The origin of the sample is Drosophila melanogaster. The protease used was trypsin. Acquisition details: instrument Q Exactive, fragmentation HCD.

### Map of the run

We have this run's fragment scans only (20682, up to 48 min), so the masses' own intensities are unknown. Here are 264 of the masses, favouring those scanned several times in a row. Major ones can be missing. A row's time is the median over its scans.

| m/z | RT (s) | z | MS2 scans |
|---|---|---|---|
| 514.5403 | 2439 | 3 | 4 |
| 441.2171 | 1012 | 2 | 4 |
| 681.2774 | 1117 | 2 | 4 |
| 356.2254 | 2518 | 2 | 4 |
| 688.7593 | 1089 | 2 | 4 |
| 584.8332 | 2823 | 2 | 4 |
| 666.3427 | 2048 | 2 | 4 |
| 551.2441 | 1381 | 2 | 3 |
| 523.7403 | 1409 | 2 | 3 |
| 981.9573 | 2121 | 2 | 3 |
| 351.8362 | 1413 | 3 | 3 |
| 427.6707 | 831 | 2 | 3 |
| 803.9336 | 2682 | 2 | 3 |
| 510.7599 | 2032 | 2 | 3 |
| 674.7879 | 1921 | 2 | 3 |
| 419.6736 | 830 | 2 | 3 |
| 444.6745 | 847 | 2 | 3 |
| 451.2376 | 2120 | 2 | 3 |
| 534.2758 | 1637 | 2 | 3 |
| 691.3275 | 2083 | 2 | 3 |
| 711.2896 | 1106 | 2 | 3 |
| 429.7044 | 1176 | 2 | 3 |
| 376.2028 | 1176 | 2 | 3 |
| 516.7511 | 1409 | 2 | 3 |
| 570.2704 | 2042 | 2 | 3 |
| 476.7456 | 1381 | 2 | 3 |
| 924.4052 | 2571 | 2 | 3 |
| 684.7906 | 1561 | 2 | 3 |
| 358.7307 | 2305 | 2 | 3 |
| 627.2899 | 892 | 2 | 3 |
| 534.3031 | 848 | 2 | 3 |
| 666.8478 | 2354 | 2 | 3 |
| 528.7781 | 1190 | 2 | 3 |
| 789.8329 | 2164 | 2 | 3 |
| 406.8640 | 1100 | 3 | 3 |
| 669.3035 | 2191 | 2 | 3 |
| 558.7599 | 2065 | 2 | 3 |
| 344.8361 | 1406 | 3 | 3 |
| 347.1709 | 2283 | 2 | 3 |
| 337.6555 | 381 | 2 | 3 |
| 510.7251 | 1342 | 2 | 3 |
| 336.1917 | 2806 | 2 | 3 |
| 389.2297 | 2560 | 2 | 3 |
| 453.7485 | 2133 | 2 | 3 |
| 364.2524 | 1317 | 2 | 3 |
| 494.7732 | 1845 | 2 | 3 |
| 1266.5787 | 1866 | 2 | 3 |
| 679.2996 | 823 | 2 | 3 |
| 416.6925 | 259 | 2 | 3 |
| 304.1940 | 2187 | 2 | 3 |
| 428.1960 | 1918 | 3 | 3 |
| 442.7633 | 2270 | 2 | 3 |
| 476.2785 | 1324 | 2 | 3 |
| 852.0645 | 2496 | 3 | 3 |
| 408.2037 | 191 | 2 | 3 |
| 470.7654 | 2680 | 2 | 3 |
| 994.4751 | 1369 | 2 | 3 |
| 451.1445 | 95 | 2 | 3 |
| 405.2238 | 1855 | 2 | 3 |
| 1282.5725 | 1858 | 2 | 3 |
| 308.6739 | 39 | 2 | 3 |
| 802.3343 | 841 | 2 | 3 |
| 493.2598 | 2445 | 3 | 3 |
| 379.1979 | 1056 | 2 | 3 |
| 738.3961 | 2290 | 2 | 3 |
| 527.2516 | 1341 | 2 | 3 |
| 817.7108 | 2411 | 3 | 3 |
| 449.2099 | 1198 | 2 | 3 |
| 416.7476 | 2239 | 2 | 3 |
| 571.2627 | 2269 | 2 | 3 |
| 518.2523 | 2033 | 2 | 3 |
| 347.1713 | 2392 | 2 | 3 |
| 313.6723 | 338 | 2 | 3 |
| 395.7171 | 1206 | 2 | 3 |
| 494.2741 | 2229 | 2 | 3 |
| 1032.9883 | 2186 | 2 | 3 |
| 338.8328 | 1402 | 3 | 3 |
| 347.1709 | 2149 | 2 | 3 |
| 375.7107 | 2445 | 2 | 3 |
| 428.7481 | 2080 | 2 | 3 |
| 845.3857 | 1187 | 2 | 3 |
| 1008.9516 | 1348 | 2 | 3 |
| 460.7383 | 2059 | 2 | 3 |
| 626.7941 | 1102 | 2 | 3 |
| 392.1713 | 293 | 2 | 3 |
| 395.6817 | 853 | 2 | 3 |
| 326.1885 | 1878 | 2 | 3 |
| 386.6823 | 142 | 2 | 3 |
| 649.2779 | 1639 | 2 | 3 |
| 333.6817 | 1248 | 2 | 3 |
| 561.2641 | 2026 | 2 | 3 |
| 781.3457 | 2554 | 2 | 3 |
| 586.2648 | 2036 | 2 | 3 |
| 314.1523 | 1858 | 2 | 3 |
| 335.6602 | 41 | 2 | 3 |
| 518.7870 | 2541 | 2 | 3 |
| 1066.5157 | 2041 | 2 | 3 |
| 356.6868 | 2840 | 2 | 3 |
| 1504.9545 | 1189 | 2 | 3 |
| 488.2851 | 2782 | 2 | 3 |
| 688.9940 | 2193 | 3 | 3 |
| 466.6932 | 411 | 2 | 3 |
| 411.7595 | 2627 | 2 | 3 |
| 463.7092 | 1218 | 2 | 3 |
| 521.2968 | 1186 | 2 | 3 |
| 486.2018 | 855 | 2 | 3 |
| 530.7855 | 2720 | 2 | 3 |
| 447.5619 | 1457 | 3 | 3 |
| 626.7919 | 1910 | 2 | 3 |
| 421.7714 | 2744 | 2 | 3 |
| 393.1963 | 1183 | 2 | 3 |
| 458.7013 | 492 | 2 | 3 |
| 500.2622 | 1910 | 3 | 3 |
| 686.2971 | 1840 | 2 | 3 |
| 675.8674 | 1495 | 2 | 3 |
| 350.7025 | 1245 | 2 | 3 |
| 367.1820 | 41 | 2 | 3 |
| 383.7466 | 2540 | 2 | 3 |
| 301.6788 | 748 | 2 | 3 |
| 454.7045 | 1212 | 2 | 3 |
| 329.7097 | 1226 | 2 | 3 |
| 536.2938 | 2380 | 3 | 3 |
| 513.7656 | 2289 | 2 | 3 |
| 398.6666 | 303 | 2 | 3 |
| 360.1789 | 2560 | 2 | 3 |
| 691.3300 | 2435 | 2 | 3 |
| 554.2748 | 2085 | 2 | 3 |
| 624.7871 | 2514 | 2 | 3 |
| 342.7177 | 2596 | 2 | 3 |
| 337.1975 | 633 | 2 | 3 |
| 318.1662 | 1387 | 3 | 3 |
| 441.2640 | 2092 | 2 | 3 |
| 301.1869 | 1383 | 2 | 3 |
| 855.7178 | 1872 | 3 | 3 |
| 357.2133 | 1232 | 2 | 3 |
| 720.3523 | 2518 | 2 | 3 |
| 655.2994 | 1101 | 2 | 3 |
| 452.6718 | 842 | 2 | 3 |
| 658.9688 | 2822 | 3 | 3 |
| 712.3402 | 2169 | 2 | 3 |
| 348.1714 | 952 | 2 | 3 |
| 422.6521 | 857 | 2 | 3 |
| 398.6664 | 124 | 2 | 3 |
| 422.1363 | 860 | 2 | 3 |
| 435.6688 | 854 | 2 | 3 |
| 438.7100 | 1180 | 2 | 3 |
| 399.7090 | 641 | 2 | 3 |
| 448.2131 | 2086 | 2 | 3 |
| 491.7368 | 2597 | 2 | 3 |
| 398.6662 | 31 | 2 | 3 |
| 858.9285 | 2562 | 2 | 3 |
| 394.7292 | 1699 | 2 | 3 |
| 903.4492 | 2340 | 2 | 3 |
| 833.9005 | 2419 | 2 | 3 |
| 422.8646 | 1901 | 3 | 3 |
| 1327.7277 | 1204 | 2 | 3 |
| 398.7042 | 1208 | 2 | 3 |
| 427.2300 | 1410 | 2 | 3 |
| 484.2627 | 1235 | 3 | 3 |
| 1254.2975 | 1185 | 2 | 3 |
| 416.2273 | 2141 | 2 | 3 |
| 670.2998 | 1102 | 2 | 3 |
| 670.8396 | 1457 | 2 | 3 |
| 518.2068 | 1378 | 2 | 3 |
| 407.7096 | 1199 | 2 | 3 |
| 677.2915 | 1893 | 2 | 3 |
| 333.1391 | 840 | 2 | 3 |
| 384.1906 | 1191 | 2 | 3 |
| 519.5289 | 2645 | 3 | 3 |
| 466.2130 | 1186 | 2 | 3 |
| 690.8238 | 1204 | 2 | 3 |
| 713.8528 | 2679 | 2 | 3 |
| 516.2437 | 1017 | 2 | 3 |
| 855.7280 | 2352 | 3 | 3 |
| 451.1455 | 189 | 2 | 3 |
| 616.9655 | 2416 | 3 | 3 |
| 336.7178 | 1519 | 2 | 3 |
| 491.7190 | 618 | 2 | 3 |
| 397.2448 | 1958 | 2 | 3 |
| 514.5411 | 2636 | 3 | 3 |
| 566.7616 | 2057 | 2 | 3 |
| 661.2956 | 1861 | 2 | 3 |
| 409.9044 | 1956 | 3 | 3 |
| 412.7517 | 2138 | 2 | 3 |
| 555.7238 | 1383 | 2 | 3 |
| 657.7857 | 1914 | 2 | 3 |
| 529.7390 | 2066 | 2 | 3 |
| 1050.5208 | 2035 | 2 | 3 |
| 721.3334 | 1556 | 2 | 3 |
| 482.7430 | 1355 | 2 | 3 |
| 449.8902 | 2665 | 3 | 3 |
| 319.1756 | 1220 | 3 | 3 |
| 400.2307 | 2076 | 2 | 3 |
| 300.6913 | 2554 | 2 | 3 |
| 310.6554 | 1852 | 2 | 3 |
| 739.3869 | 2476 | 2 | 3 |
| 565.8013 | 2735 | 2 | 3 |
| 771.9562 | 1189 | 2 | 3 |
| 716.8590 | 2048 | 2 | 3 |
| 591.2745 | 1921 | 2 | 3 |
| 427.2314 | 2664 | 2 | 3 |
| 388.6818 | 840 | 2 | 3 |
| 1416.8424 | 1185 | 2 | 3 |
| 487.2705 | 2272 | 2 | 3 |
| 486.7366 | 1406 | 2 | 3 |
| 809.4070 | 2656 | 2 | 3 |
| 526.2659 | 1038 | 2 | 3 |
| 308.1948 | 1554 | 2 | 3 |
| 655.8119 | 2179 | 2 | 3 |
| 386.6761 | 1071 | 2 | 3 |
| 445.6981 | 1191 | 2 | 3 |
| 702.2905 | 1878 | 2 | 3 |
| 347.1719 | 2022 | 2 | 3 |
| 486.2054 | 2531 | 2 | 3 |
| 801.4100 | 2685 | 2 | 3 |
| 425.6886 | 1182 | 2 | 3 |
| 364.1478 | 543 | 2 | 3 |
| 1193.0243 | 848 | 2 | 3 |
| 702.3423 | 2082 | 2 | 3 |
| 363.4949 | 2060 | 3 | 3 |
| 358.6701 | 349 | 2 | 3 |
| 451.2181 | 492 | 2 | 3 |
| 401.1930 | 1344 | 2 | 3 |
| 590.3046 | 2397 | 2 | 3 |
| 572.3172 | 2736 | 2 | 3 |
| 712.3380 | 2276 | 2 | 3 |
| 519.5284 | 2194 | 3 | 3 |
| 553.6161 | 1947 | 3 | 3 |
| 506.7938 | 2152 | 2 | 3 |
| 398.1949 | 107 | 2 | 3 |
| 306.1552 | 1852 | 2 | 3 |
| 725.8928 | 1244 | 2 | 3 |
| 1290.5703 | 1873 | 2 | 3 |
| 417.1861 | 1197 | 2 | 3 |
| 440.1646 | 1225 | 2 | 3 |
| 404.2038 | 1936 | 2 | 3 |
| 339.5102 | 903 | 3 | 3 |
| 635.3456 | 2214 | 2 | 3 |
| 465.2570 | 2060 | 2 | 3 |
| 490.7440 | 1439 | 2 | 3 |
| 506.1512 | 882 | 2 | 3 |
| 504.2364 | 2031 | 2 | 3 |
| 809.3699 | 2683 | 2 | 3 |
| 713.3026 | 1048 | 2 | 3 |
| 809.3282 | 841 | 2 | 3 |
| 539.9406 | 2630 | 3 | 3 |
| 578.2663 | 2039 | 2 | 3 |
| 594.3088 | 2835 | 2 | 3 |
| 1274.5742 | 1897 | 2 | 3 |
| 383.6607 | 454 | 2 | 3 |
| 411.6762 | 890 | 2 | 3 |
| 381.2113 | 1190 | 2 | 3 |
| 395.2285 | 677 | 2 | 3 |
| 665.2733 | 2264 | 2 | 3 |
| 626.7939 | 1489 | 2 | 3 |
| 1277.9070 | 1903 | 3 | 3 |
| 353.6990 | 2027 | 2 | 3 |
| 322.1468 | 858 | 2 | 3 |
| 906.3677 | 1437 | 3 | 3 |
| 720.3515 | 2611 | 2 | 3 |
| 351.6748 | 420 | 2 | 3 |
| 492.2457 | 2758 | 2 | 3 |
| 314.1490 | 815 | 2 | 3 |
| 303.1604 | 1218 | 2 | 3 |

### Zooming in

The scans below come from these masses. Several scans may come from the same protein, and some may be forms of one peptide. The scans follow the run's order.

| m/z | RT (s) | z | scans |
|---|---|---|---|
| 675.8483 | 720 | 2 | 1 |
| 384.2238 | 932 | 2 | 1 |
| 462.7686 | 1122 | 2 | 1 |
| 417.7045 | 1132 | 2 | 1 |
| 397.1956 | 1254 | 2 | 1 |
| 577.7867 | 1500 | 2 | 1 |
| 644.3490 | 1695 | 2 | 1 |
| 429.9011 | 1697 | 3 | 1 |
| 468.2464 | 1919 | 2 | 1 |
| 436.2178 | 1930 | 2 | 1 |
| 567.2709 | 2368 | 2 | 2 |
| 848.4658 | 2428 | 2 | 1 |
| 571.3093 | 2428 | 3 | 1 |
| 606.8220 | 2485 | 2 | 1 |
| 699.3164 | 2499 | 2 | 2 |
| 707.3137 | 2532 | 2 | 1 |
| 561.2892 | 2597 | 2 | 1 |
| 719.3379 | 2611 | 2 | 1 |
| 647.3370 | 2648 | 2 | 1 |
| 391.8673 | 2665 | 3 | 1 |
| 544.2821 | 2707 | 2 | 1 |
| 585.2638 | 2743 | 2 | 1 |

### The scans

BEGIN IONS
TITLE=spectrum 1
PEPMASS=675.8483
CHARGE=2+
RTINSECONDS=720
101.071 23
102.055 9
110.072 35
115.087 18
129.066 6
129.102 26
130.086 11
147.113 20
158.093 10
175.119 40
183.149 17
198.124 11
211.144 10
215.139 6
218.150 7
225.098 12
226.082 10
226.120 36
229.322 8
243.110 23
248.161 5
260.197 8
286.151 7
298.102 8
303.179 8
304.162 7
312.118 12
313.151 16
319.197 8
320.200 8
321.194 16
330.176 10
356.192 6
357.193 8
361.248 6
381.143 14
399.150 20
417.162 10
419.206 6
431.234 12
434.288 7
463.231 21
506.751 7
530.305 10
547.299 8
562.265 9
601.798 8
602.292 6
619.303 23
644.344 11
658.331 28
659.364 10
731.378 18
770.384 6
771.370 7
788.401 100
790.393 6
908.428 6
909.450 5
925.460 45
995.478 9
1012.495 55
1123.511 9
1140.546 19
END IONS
Match: LPQSHGSNVQQR
Confidence: confident
Source protein: Endoribonuclease Dcr-2 (Dcr-2, A1ZAW0)
What each peak is: 101.07: Q immonium | 110.07: H immonium | 158.09: y1-NH3 | 175.12: y1 | 183.15: a2 | 198.12: int(PQ-CO) | 211.14: b2 | 225.10: int(SH) | 226.12: int(PQ) | 286.15: y2-NH3 | 303.18: y2 | 313.15: int(PQS) | 321.19: b3-H2O | 356.19: int(VQQ) | 357.19: y6-H2O(2+) | 431.23: y3 | 463.23: y8(2+) | 506.75: y9(2+) | 530.31: y4 | 562.27: y10-NH3(2+) | 619.30: y11(2+) | 644.34: y5 | 731.38: y6 | 770.38: y7-H2O | 771.37: y7-NH3 | 788.40: y7 | 908.43: y8-NH3 | 925.46: y8 | 995.48: y9-NH3 | 1012.50: y9 | 1123.51: y10-NH3 | 1140.55: y10

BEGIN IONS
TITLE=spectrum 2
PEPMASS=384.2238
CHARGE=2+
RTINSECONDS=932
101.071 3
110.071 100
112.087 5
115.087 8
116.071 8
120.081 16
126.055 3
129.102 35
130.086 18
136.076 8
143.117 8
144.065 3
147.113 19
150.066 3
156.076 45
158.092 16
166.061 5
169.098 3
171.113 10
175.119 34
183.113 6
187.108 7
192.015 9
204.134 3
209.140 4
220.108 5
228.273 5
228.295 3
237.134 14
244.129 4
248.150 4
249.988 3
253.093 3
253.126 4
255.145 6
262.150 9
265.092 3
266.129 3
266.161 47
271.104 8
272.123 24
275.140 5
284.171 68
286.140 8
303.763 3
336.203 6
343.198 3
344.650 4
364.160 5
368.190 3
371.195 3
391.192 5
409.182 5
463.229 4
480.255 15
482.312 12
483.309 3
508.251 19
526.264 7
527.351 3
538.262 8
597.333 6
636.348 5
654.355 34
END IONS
Match: IGDVVHK
Confidence: leaning
Source protein: Endoribonuclease Dcr-2 (Dcr-2, A1ZAW0), if the peptide is right
What each peak is: 110.07: H immonium | 129.10: y1-H2O | 130.09: y1-NH3 | 143.12: a2 | 147.11: y1 | 171.11: b2 | 266.16: y2-H2O | 272.12: int(GDV) | 284.17: y2 | 286.14: b3 | 336.20: int(VVH) | 371.20: int(GDVV) | 482.31: y4 | 597.33: y5 | 636.35: y6-H2O | 654.36: y6

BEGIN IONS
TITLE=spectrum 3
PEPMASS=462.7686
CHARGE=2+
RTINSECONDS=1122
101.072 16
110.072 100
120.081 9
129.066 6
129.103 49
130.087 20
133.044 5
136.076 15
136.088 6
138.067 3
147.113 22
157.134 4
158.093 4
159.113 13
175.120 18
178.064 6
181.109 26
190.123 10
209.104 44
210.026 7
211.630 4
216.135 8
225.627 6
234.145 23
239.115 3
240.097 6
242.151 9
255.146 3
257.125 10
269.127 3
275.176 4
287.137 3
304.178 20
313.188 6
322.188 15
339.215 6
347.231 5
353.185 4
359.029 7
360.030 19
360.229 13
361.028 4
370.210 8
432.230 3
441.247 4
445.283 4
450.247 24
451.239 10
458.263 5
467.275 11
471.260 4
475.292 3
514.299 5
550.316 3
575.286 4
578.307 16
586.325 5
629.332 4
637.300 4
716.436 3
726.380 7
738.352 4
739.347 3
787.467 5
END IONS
Match: HALQQLSK
Confidence: confident
Source protein: Endoribonuclease Dcr-2 (Dcr-2, A1ZAW0)
What each peak is: 101.07: Q immonium | 110.07: H immonium | 129.10: y1-H2O | 130.09: y1-NH3 | 147.11: y1 | 181.11: a2 | 209.10: b2 | 216.14: y2-H2O | 225.63: b4(2+) | 234.15: y2 | 242.15: int(LQ) | 257.13: int(QQ) | 304.18: b3-H2O | 313.19: int(ALQ) | 322.19: b3 | 347.23: y3 | 370.21: int(LQQ) | 432.23: b4-H2O | 441.25: int(ALQQ) | 450.25: b4 | 458.26: y4-NH3 | 475.29: y4 | 578.31: b5 | 586.33: y5-NH3 | 716.44: y6 | 787.47: y7

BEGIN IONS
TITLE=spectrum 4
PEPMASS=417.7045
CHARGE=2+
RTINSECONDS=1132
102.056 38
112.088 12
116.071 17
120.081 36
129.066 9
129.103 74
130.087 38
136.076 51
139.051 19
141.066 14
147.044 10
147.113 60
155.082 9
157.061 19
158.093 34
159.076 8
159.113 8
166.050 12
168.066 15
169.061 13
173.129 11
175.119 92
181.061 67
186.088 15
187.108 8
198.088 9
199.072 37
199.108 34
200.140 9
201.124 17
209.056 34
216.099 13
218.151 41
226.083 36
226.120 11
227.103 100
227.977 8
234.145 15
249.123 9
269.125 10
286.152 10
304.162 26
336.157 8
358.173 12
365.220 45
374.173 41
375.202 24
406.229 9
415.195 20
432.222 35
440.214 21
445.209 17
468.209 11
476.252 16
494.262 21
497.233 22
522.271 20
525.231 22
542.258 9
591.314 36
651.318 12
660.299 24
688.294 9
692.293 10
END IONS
Match: ENPEFAK
Confidence: confident
Source protein: Endoribonuclease Dcr-2 (Dcr-2, A1ZAW0)
What each peak is: 102.06: a1 | 120.08: F immonium | 129.10: y1-H2O | 130.09: y1-NH3 | 147.11: y1 | 200.14: y2-H2O | 201.12: y2-NH3 | 216.10: a2 | 218.15: y2 | 226.08: b2-H2O | 365.22: y3 | 374.17: int(PEF) | 445.21: int(PEFA) | 476.25: y4-H2O | 494.26: y4 | 591.31: y5 | 660.30: a6 | 688.29: b6

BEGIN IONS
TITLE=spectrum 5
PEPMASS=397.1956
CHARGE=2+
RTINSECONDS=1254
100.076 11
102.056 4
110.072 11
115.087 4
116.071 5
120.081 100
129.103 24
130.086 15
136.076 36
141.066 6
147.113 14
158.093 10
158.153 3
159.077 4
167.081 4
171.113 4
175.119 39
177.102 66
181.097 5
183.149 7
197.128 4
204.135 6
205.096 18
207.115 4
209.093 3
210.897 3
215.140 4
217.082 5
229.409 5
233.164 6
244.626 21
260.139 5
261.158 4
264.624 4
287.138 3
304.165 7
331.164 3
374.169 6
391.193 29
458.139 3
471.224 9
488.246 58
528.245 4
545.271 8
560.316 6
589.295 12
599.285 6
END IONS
Match: GFTPSER
Confidence: confident
Source protein: Protein krasavietz (kra, Q9VNE2)
What each peak is: 102.06: E immonium | 120.08: F immonium | 158.09: y1-NH3 | 175.12: y1 | 177.10: a2 | 205.10: b2 | 217.08: int(SE) | 244.63: y4(2+) | 287.14: y2-NH3 | 304.17: y2 | 374.17: y3-NH3 | 391.19: y3 | 471.22: y4-NH3 | 488.25: y4 | 589.30: y5

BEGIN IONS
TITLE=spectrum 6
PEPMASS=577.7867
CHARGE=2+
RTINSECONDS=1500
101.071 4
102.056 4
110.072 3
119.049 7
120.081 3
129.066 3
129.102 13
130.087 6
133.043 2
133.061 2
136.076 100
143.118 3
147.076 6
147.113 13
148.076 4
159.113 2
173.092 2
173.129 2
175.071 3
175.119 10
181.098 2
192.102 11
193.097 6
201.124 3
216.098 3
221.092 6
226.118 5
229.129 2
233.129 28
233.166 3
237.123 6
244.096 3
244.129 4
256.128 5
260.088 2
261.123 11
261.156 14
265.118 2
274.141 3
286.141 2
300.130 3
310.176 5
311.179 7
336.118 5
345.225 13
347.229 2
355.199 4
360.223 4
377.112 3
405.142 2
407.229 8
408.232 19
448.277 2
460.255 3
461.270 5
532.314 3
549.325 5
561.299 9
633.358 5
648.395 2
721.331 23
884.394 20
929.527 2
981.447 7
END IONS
Match: YGDSVTATVNK
Confidence: confident
Source protein: Endoribonuclease Dcr-2 (Dcr-2, A1ZAW0)
What each peak is: 129.10: y1-H2O | 130.09: y1-NH3 | 136.08: Y immonium | 147.11: y1 | 193.10: a2 | 221.09: b2 | 244.13: y2-NH3 | 256.13: int(TAT-H2O) | 260.09: int(GDS) | 261.16: y2 | 274.14: int(TAT) | 336.12: b3 | 360.22: y3 | 405.14: b4-H2O | 461.27: y4 | 532.31: y5 | 633.36: y6
Probably mixed in: SSPYC[Carbamidomethyl]TDVAR, 2+, precursor 578.26. Ions: 175.07: b2 | 175.12: y1 | 345.23: y3 | 460.26: y4 | 561.30: y5 | 721.33: y6 | 884.39: y7 | 981.45: y8

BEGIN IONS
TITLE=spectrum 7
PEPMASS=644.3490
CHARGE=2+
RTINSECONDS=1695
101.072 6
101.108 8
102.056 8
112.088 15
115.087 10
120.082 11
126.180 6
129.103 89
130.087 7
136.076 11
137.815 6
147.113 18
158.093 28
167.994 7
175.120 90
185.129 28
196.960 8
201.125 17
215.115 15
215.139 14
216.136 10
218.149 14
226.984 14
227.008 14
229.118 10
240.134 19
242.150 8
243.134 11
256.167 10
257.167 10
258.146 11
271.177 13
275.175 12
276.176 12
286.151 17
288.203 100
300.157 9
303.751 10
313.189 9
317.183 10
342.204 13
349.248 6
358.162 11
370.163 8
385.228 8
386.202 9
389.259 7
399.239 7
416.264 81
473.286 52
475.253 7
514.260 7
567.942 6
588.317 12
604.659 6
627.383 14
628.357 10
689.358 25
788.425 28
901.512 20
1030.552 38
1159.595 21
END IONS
Match: KEELVTDQAVR
Confidence: confident
Source protein: Protein krasavietz (kra, Q9VNE2)
What each peak is: 101.07: Q immonium | 101.11: a1 | 102.06: E immonium | 112.09: R-NH3 immonium | 158.09: y1-NH3 | 175.12: y1 | 240.13: b2-H2O | 258.15: b2 | 342.20: int(ELV) | 370.16: b3-NH3 | 386.20: y7-NH3(2+) | 473.29: y4 | 588.32: y5 | 689.36: y6 | 788.43: y7 | 901.51: y8 | 1030.55: y9 | 1159.60: y10

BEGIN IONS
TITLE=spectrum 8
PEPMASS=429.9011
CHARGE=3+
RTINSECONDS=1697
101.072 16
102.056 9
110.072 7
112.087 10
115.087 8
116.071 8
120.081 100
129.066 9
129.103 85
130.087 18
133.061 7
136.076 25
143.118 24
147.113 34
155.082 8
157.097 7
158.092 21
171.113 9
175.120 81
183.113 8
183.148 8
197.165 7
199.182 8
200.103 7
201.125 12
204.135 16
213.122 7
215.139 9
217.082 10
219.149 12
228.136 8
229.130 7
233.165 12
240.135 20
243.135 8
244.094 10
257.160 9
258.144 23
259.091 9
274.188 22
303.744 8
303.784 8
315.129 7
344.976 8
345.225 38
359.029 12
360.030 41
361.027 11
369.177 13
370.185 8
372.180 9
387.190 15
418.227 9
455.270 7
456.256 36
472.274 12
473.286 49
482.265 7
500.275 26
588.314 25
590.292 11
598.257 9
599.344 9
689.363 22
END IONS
Same neutral mass as scan 7, at another charge and at about the same time. Shared peaks include scan 7's b2, y1, y4, y5 and y6.
Match: KEELVTDQAVR
Confidence: confident
Source protein: Protein krasavietz (kra, Q9VNE2)
What each peak is: 101.07: Q immonium | 102.06: E immonium | 112.09: R-NH3 immonium | 158.09: y1-NH3 | 175.12: y1 | 240.14: b2-H2O | 257.16: y2-NH3 | 258.14: b2 | 274.19: y2 | 315.13: int(DQA) | 345.23: y3 | 369.18: b3-H2O | 372.18: int(EEL) | 387.19: b3 | 456.26: y4-NH3 | 473.29: y4 | 482.27: b4-H2O | 500.28: b4 | 588.31: y5 | 599.34: b5 | 689.36: y6

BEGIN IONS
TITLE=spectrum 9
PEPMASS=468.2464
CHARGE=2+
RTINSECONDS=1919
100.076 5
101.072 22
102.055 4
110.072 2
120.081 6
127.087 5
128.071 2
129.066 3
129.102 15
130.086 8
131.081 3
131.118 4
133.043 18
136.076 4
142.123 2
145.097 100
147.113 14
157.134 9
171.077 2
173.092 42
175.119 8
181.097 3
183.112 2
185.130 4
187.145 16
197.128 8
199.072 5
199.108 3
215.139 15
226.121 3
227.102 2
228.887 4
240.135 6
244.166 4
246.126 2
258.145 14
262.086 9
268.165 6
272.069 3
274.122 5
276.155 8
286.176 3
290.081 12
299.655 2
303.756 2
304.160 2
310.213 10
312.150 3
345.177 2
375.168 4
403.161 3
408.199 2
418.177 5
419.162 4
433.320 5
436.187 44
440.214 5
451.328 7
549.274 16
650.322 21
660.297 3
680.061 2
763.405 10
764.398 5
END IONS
Match: TALTLC[Carbamidomethyl]EK
Confidence: confident
Source protein: Endoribonuclease Dcr-2 (Dcr-2, A1ZAW0)
What each peak is: 102.06: E immonium | 129.10: y1-H2O | 130.09: y1-NH3 | 133.04: C(cam) immonium | 145.10: a2 | 147.11: y1 | 157.13: int(AL-CO) | 173.09: b2 | 185.13: int(AL) | 187.15: int(LT-CO) | 197.13: int(LT-H2O) | 215.14: int(LT) | 246.13: int(LC[Carbamidomethyl]-CO) | 258.15: y2-H2O | 262.09: int(C[Carbamidomethyl]E-CO) | 268.17: b3-H2O | 272.07: int(C[Carbamidomethyl]E-H2O) | 274.12: int(LC[Carbamidomethyl]) | 276.16: y2 | 286.18: b3 | 290.08: int(C[Carbamidomethyl]E) | 375.17: int(TLC[Carbamidomethyl]) | 418.18: y3-H2O | 419.16: y3-NH3 | 436.19: y3 | 549.27: y4 | 650.32: y5 | 763.41: y6

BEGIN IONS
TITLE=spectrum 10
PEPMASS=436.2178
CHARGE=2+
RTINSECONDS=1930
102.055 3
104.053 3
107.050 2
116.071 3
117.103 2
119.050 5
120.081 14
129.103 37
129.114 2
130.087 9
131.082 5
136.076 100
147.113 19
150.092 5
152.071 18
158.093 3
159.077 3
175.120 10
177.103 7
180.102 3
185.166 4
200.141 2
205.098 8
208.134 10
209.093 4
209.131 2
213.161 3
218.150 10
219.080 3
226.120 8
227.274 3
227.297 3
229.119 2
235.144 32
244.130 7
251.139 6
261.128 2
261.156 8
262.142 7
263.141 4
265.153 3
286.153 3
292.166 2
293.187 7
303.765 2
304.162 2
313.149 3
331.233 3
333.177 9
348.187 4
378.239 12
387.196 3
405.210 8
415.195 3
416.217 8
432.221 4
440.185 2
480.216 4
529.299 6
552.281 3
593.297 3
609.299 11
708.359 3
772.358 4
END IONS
Match: VYGFGSNK
Confidence: confident
Source protein: Endoribonuclease Dcr-2 (Dcr-2, A1ZAW0)
What each peak is: 120.08: F immonium | 129.10: y1-H2O | 130.09: y1-NH3 | 136.08: Y immonium | 147.11: y1 | 177.10: int(GF-CO) | 205.10: int(GF) | 235.14: a2 | 244.13: y2-NH3 | 261.16: y2 | 263.14: b2 | 292.17: a3 | 348.19: y3 | 387.20: y4-H2O | 405.21: y4 | 552.28: y5 | 609.30: y6 | 772.36: y7

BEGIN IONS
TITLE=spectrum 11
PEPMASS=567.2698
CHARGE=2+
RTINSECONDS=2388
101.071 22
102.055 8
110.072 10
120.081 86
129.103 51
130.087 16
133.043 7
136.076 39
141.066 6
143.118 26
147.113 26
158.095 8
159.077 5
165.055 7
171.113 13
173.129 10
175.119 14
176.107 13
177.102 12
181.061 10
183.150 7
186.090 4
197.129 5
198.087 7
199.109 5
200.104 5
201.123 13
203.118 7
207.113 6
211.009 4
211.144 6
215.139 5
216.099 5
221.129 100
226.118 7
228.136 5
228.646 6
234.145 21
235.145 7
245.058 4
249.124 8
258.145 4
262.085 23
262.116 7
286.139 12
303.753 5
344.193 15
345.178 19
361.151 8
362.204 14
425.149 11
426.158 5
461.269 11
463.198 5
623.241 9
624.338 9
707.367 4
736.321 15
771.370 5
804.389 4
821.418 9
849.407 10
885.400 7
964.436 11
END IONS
Match: TFNM[Oxidation]YVQSK
Confidence: confident
Source protein: Endoribonuclease Dcr-2 (Dcr-2, A1ZAW0)
What each peak is: 101.07: Q immonium | 120.08: F immonium | 129.10: y1-H2O | 130.09: y1-NH3 | 136.08: Y immonium | 147.11: y1 | 198.09: int(QS-H2O) | 216.10: int(QS) | 221.13: a2 | 228.14: int(VQ) | 234.15: y2 | 249.12: b2 | 262.09: int(NM[Oxidation]) | 344.19: y3-H2O | 345.18: y3-NH3 | 362.20: y3 | 425.15: int(NM[Oxidation]Y) | 461.27: y4 | 624.34: y5 | 771.37: y6 | 821.42: y7-CH4SO | 885.40: y7

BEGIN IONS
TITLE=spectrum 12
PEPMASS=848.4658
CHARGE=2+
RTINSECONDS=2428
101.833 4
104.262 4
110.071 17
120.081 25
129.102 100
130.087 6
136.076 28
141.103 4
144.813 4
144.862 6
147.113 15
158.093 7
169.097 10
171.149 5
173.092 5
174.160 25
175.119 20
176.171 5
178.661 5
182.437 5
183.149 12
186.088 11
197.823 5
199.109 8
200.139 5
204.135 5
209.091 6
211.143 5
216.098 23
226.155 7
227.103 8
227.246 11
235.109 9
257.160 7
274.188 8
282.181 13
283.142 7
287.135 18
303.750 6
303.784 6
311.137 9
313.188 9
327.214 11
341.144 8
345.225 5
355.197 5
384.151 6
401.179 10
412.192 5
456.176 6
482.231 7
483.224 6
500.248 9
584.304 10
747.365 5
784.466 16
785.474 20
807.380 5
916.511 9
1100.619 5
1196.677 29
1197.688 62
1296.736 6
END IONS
Match: TNANVPALMPSKPTVR
Confidence: fairly confident
Source protein: Endoribonuclease Dcr-2 (Dcr-2, A1ZAW0)
What each peak is: 158.09: y1-NH3 | 175.12: y1 | 216.10: b2 | 257.16: y2-NH3 | 274.19: y2 | 282.18: int(PAL) | 287.14: b3 | 313.19: int(PSK) | 384.15: b4-NH3 | 401.18: b4 | 482.23: b5-H2O | 483.22: b5-NH3 | 500.25: b5 | 784.47: y7 | 1196.68: y11

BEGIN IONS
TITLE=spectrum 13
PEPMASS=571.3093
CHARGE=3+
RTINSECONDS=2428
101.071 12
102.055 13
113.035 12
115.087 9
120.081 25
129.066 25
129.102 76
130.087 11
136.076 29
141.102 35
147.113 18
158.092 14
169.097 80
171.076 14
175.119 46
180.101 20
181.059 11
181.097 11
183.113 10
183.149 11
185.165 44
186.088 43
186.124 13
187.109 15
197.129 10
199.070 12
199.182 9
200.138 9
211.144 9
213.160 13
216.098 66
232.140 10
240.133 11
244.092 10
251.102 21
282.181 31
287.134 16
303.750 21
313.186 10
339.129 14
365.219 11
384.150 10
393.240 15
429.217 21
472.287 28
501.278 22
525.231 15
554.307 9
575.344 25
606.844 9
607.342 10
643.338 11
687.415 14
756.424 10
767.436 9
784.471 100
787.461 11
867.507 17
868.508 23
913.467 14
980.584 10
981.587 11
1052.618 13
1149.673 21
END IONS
Relative to scan 12, this peptide measures about 15.99 Da heavier. Recurring here: scan 12's b2, b3, y1 and y7.
Match: TNANVPALM[Oxidation]PSKPTVR
Confidence: fairly confident
Source protein: Endoribonuclease Dcr-2 (Dcr-2, A1ZAW0)
What each peak is: 158.09: y1-NH3 | 175.12: y1 | 199.07: b2-NH3 | 216.10: b2 | 282.18: int(PAL) | 287.13: b3 | 313.19: int(PSK) | 384.15: b4-NH3 | 429.22: int(PALM[Oxidation]) | 472.29: y4 | 606.84: y11(2+) | 607.34: y11(2+)+i | 687.42: y6 | 767.44: y7-NH3 | 784.47: y7 | 867.51: y8-CH4SO | 980.58: y9-CH4SO | 981.59: y9-CH4SO+i

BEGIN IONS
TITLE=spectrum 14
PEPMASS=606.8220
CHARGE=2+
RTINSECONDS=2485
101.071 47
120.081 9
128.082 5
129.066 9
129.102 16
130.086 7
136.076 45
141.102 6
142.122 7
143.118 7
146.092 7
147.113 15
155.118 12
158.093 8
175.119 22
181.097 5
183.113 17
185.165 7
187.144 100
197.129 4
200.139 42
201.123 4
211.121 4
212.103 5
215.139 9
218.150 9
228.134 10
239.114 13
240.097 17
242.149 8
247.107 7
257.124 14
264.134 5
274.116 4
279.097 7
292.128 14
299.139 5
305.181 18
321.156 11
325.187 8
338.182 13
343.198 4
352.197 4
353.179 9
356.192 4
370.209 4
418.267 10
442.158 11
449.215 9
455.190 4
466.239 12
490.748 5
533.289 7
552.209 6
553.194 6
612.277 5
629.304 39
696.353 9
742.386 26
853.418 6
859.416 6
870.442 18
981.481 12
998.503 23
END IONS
Match: TIQQIYQYR
Confidence: confident
Source protein: Endoribonuclease Dcr-2 (Dcr-2, A1ZAW0)
What each peak is: 101.07: Q immonium | 136.08: Y immonium | 158.09: y1-NH3 | 175.12: y1 | 187.14: a2 | 197.13: b2-H2O | 215.14: b2 | 242.15: int(IQ) | 257.12: int(QQ) | 264.13: int(YQ-CO) | 292.13: int(YQ) | 321.16: y2-NH3 | 325.19: b3-H2O | 338.18: y2 | 343.20: b3 | 370.21: int(IQQ) | 449.22: y3-NH3 | 455.19: int(YQY) | 466.24: y3 | 612.28: y4-NH3 | 629.30: y4 | 742.39: y5 | 853.42: y6-NH3 | 870.44: y6 | 981.48: y7-NH3 | 998.50: y7

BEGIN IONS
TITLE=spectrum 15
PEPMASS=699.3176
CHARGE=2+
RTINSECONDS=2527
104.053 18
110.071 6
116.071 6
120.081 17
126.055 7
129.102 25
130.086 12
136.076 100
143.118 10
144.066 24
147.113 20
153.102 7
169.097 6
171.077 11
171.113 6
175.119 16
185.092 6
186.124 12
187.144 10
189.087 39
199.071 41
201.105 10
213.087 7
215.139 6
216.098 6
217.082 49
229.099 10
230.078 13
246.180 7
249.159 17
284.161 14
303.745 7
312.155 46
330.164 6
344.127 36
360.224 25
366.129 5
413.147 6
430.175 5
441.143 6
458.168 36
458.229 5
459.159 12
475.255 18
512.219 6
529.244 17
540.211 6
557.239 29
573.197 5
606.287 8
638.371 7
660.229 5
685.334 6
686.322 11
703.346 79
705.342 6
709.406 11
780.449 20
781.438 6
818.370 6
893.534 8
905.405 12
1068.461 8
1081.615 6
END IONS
Match: DTIYSDPMDNVK
Confidence: confident
Source protein: Endoribonuclease Dcr-2 (Dcr-2, A1ZAW0)
What each peak is: 104.05: M immonium | 129.10: y1-H2O | 130.09: y1-NH3 | 136.08: Y immonium | 147.11: y1 | 185.09: int(DP-CO) | 187.14: int(TI-CO) | 189.09: a2 | 199.07: b2-H2O | 201.11: int(PM-CO) | 213.09: int(DP) | 215.14: int(TI) | 217.08: b2 | 229.10: int(PM) | 230.08: int(DN) | 246.18: y2 | 312.16: b3-H2O | 330.16: b3 | 344.13: int(DPM) | 360.22: y3 | 366.13: int(YSD) | 458.17: int(PMDN) | 458.23: y4-NH3 | 475.26: y4 | 557.24: int(PMDNV) | 606.29: y5 | 685.33: y6-H2O | 686.32: y6-NH3 | 703.35: y6 | 818.37: y7 | 905.41: y8 | 1068.46: y9

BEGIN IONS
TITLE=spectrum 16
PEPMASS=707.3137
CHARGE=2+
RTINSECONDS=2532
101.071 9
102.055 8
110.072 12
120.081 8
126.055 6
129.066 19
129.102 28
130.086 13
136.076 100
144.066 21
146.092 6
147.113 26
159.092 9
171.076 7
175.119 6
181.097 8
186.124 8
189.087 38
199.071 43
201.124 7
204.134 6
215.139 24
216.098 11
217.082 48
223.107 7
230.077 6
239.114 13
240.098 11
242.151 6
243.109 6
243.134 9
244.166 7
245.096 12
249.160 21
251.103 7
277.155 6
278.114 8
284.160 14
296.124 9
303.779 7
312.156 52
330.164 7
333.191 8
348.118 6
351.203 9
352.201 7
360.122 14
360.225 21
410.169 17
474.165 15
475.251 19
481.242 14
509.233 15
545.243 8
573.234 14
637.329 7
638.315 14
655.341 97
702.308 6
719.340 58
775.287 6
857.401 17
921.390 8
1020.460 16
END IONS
Against scan 15, this peptide measures about 15.99 Da heavier. The peaks in common include scan 15's b2, b3, y1, y3 and y4. Moved by the same mass: scan 15's y6 to 719.34, y8 to 921.39.
Match: DTIYSDPM[Oxidation]DNVK
Confidence: confident
Source protein: Endoribonuclease Dcr-2 (Dcr-2, A1ZAW0)
What each peak is: 129.10: y1-H2O | 130.09: y1-NH3 | 136.08: Y immonium | 147.11: y1 | 189.09: a2 | 199.07: b2-H2O | 215.14: int(TI) | 217.08: b2 | 223.11: int(YS-CO) | 230.08: int(DN) | 245.10: int(PM[Oxidation]) | 249.16: int(IY-CO) | 251.10: int(YS) | 277.16: int(IY) | 312.16: b3-H2O | 330.16: b3 | 360.12: int(DPM[Oxidation]) | 360.23: y3 | 474.17: int(PM[Oxidation]DN) | 475.25: y4 | 573.23: int(PM[Oxidation]DNV) | 655.34: y6-CH4SO | 702.31: y6-NH3 | 719.34: y6 | 857.40: y8-CH4SO | 921.39: y8 | 1020.46: y9-CH4SO

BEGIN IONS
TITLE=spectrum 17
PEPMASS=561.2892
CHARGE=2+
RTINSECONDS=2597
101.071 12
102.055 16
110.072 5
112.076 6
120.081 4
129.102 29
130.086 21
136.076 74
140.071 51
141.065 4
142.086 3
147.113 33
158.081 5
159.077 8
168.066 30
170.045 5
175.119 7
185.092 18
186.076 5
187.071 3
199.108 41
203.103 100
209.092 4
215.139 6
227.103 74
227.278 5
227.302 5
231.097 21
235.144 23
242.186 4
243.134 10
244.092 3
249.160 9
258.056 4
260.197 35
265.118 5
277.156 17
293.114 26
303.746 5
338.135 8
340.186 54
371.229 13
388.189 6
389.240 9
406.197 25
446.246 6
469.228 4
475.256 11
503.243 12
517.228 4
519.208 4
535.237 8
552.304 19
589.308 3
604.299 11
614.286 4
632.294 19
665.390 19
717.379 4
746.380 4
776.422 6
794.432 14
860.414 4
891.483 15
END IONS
Match: TEPELYEIK
Confidence: confident
Source protein: Endoribonuclease Dcr-2 (Dcr-2, A1ZAW0)
What each peak is: 102.06: E immonium | 129.10: y1-H2O | 130.09: y1-NH3 | 136.08: Y immonium | 147.11: y1 | 203.10: a2 | 231.10: b2 | 242.19: y2-H2O | 260.20: y2 | 340.19: int(PEL) | 371.23: y3-H2O | 388.19: int(ELY-H2O) | 389.24: y3 | 406.20: int(ELY) | 446.25: y7(2+) | 469.23: int(EPEL) | 535.24: int(ELYE) | 552.30: y4 | 632.29: int(PELYE) | 665.39: y5 | 776.42: y6-H2O | 794.43: y6 | 891.48: y7

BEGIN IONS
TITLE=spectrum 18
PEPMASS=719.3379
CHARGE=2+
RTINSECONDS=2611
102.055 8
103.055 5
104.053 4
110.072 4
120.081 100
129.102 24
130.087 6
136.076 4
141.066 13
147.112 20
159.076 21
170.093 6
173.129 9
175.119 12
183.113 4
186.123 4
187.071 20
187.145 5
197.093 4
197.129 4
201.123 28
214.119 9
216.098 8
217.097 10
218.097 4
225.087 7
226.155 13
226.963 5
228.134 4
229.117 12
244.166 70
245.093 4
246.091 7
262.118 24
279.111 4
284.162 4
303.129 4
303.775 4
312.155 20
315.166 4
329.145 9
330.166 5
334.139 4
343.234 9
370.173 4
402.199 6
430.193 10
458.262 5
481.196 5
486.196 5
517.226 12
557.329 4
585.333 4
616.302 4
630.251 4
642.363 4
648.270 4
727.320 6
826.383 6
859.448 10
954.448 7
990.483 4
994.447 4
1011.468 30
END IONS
Match: GEFNMSTNVDVPK
Confidence: confident
Source protein: Endoribonuclease Dcr-2 (Dcr-2, A1ZAW0)
What each peak is: 102.06: E immonium | 104.05: M immonium | 120.08: F immonium | 129.10: y1-H2O | 130.09: y1-NH3 | 147.11: y1 | 159.08: a2 | 186.12: int(NV-CO) | 187.07: b2 | 197.13: int(VP) | 214.12: int(NV) | 216.10: int(TN) | 218.10: int(NM-CO) | 226.16: y2-H2O | 244.17: y2 | 246.09: int(NM) | 262.12: int(FN) | 303.13: int(STN) | 312.16: int(DVP) | 315.17: int(TNV) | 329.15: int(NVD) | 334.14: b3 | 343.23: y3 | 402.20: int(STNV) | 430.19: int(TNVD) | 458.26: y4 | 557.33: y5 | 859.45: y8 | 990.48: y9

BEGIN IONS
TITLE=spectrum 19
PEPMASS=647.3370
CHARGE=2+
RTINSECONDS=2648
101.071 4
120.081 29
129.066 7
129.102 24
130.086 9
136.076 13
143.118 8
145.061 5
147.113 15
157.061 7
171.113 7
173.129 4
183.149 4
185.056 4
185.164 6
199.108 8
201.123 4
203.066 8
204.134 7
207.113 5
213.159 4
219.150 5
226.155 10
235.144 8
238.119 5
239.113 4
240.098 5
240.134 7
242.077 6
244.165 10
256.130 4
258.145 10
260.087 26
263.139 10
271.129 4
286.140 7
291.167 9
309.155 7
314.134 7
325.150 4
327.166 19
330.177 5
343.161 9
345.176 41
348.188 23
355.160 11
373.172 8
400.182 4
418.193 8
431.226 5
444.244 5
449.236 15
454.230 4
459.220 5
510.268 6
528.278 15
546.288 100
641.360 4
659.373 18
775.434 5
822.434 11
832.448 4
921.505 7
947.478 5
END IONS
Match: SN[Deamidated]GIVYLPTGSGK
Confidence: confident
Source protein: Endoribonuclease Dcr-2 (Dcr-2, A1ZAW0)
What each peak is: 129.10: y1-H2O | 130.09: y1-NH3 | 136.08: Y immonium | 143.12: int(GI-CO) | 145.06: int(GS) | 147.11: y1 | 171.11: int(GI) | 185.06: b2-H2O | 185.16: int(IV-CO) | 199.11: int(PT) | 203.07: b2 | 204.13: y2 | 213.16: int(IV) | 235.14: int(VY-CO) | 238.12: int(PTG-H2O) | 242.08: b3-H2O | 256.13: int(PTG) | 260.09: b3 | 263.14: int(VY) | 286.14: int(N[Deamidated]GI) | 291.17: y3 | 330.18: y4-H2O | 343.16: int(PTGS) | 345.18: a4 | 348.19: y4 | 355.16: b4-H2O | 373.17: b4 | 400.18: int(PTGSG) | 431.23: y5-H2O | 449.24: y5 | 454.23: b5-H2O | 528.28: y6-H2O | 546.29: y6 | 641.36: y7-H2O | 659.37: y7 | 822.43: y8 | 921.51: y9

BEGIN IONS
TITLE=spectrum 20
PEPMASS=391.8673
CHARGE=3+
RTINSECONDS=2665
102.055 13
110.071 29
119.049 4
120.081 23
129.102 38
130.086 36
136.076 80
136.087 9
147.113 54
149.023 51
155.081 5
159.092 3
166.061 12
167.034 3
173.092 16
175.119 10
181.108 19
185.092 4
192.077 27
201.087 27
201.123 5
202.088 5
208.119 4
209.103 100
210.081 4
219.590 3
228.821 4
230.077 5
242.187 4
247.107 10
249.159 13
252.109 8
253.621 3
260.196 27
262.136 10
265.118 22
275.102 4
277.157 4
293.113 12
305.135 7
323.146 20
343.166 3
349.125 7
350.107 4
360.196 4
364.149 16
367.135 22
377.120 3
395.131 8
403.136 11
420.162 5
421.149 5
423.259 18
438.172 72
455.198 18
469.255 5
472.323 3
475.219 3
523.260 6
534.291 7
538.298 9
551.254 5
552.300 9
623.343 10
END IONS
Match: AHNDIAEYLK
Confidence: confident
Source protein: Endoribonuclease Dcr-2 (Dcr-2, A1ZAW0)
What each peak is: 102.06: E immonium | 110.07: H immonium | 129.10: y1-H2O | 130.09: y1-NH3 | 136.08: Y immonium | 147.11: y1 | 173.09: int(AE-CO) | 181.11: a2 | 201.09: int(AE) | 202.09: int(AE)+i | 209.10: b2 | 219.59: b4(2+) | 230.08: int(ND) | 242.19: y2-H2O | 252.11: int(HN) | 260.20: y2 | 265.12: int(EY-CO) | 275.10: int(EY-H2O) | 293.11: int(EY) | 305.14: b3-H2O | 323.15: b3 | 364.15: int(AEY) | 367.14: int(HND) | 420.16: b4-H2O | 421.15: b4-NH3 | 423.26: y3 | 438.17: b4 | 523.26: a5 | 534.29: y4-H2O | 551.25: b5 | 552.30: y4 | 623.34: y5

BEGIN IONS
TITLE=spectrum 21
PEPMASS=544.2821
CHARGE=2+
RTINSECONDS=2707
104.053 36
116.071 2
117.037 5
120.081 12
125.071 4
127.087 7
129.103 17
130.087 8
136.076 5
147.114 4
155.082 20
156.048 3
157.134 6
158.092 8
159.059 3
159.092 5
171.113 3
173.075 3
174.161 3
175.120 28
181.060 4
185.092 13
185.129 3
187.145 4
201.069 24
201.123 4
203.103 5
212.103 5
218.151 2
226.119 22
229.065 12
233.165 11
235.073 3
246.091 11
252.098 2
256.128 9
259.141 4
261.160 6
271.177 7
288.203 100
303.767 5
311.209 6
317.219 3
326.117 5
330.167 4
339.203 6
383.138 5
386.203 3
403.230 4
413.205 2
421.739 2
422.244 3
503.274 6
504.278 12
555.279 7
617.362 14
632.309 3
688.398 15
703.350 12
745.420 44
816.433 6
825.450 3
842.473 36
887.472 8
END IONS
Match: MNPGALTDLR
Confidence: confident
Source protein: Endoribonuclease Dcr-2 (Dcr-2, A1ZAW0)
What each peak is: 104.05: M immonium | 127.09: int(PG-CO) | 155.08: int(PG) | 157.13: int(AL-CO) | 158.09: y1-NH3 | 175.12: y1 | 185.13: int(AL) | 212.10: int(NP) | 226.12: int(PGA) | 229.07: b2-NH3 | 246.09: b2 | 271.18: y2-NH3 | 288.20: y2 | 326.12: b3-NH3 | 330.17: int(LTD) | 339.20: int(PGAL) | 383.14: b4-NH3 | 386.20: y3-NH3 | 403.23: y3 | 421.74: y8(2+) | 504.28: y4 | 555.28: int(PGALTD) | 617.36: y5 | 688.40: y6 | 745.42: y7 | 825.45: y8-NH3 | 842.47: y8

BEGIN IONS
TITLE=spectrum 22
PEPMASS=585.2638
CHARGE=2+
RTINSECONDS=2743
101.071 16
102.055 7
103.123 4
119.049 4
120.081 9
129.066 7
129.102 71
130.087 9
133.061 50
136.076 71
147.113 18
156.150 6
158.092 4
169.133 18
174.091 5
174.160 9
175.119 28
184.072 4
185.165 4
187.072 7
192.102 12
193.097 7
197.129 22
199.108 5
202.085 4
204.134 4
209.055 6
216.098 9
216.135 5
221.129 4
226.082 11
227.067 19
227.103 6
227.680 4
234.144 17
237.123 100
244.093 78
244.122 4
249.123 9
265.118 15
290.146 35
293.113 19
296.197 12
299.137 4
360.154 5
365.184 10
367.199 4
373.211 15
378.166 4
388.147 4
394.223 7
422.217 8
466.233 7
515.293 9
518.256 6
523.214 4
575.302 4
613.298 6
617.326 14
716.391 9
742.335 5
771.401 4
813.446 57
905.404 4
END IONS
Match: TYYEFTMSK
Confidence: confident
Source protein: Endoribonuclease Dcr-2 (Dcr-2, A1ZAW0)
What each peak is: 102.06: E immonium | 120.08: F immonium | 129.10: y1-H2O | 130.09: y1-NH3 | 136.08: Y immonium | 147.11: y1 | 216.14: y2-H2O | 234.14: y2 | 237.12: a2 | 265.12: b2 | 360.15: int(EFT-H2O) | 365.18: y3 | 378.17: int(EFT) | 466.23: y4 | 613.30: y5 | 742.34: y6 | 905.40: y7
Probably mixed in: DQIPVVLDDR, 2+, precursor 585.31. Ions: 175.12: y1 | 244.09: b2 | 290.15: y2 | 518.26: y4 | 617.33: y5 | 716.39: y6 | 813.45: y7

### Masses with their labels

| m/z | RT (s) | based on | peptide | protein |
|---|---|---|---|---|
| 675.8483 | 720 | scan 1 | LPQSHGSNVQQR | Dcr-2 |
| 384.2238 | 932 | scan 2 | IGDVVHK (uncertain) | Dcr-2, if the peptide is right |
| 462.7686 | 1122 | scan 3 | HALQQLSK | Dcr-2 |
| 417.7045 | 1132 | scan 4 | ENPEFAK | Dcr-2 |
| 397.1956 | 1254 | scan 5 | GFTPSER | kra |
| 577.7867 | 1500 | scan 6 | YGDSVTATVNK | Dcr-2 |
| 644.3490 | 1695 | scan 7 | KEELVTDQAVR | kra |
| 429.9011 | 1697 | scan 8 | KEELVTDQAVR | kra |
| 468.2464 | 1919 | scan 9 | TALTLC[Carbamidomethyl]EK | Dcr-2 |
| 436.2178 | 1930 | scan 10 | VYGFGSNK | Dcr-2 |
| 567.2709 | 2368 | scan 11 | TFNM[Oxidation]YVQSK | Dcr-2 |
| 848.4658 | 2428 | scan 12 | TNANVPALMPSKPTVR | Dcr-2 |
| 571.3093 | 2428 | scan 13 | TNANVPALM[Oxidation]PSKPTVR | Dcr-2 |
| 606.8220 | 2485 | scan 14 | TIQQIYQYR | Dcr-2 |
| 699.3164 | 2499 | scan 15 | DTIYSDPMDNVK | Dcr-2 |
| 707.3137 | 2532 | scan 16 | DTIYSDPM[Oxidation]DNVK | Dcr-2 |
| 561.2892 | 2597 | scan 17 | TEPELYEIK | Dcr-2 |
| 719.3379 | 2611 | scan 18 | GEFNMSTNVDVPK | Dcr-2 |
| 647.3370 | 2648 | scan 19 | SN[Deamidated]GIVYLPTGSGK | Dcr-2 |
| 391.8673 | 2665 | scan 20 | AHNDIAEYLK | Dcr-2 |
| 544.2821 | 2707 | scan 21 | MNPGALTDLR | Dcr-2 |
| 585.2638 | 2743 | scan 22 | TYYEFTMSK | Dcr-2 |

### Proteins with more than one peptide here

- Scans 1, 3, 4, 6, 9, 10, 11, 12, 13, 14, 15, 16, 17, 18, 19, 20, 21 and 22: 16 peptides of Endoribonuclease Dcr-2 (Dcr-2, A1ZAW0). These scans cover residues 22-34, 325-332, 484-492, 514-522, 524-533, 540-548, 628-639, 686-696, 855-866, 916-924, 1153-1168, 1294-1300, 1494-1503, 1598-1610, 1695-1702 and 1712-1719 of its 1722 residues. Scan 2 may belong here too.
- Scans 5, 7 and 8: 2 peptides of Protein krasavietz (kra, Q9VNE2). These scans cover residues 142-148 and 310-320 of its 422 residues.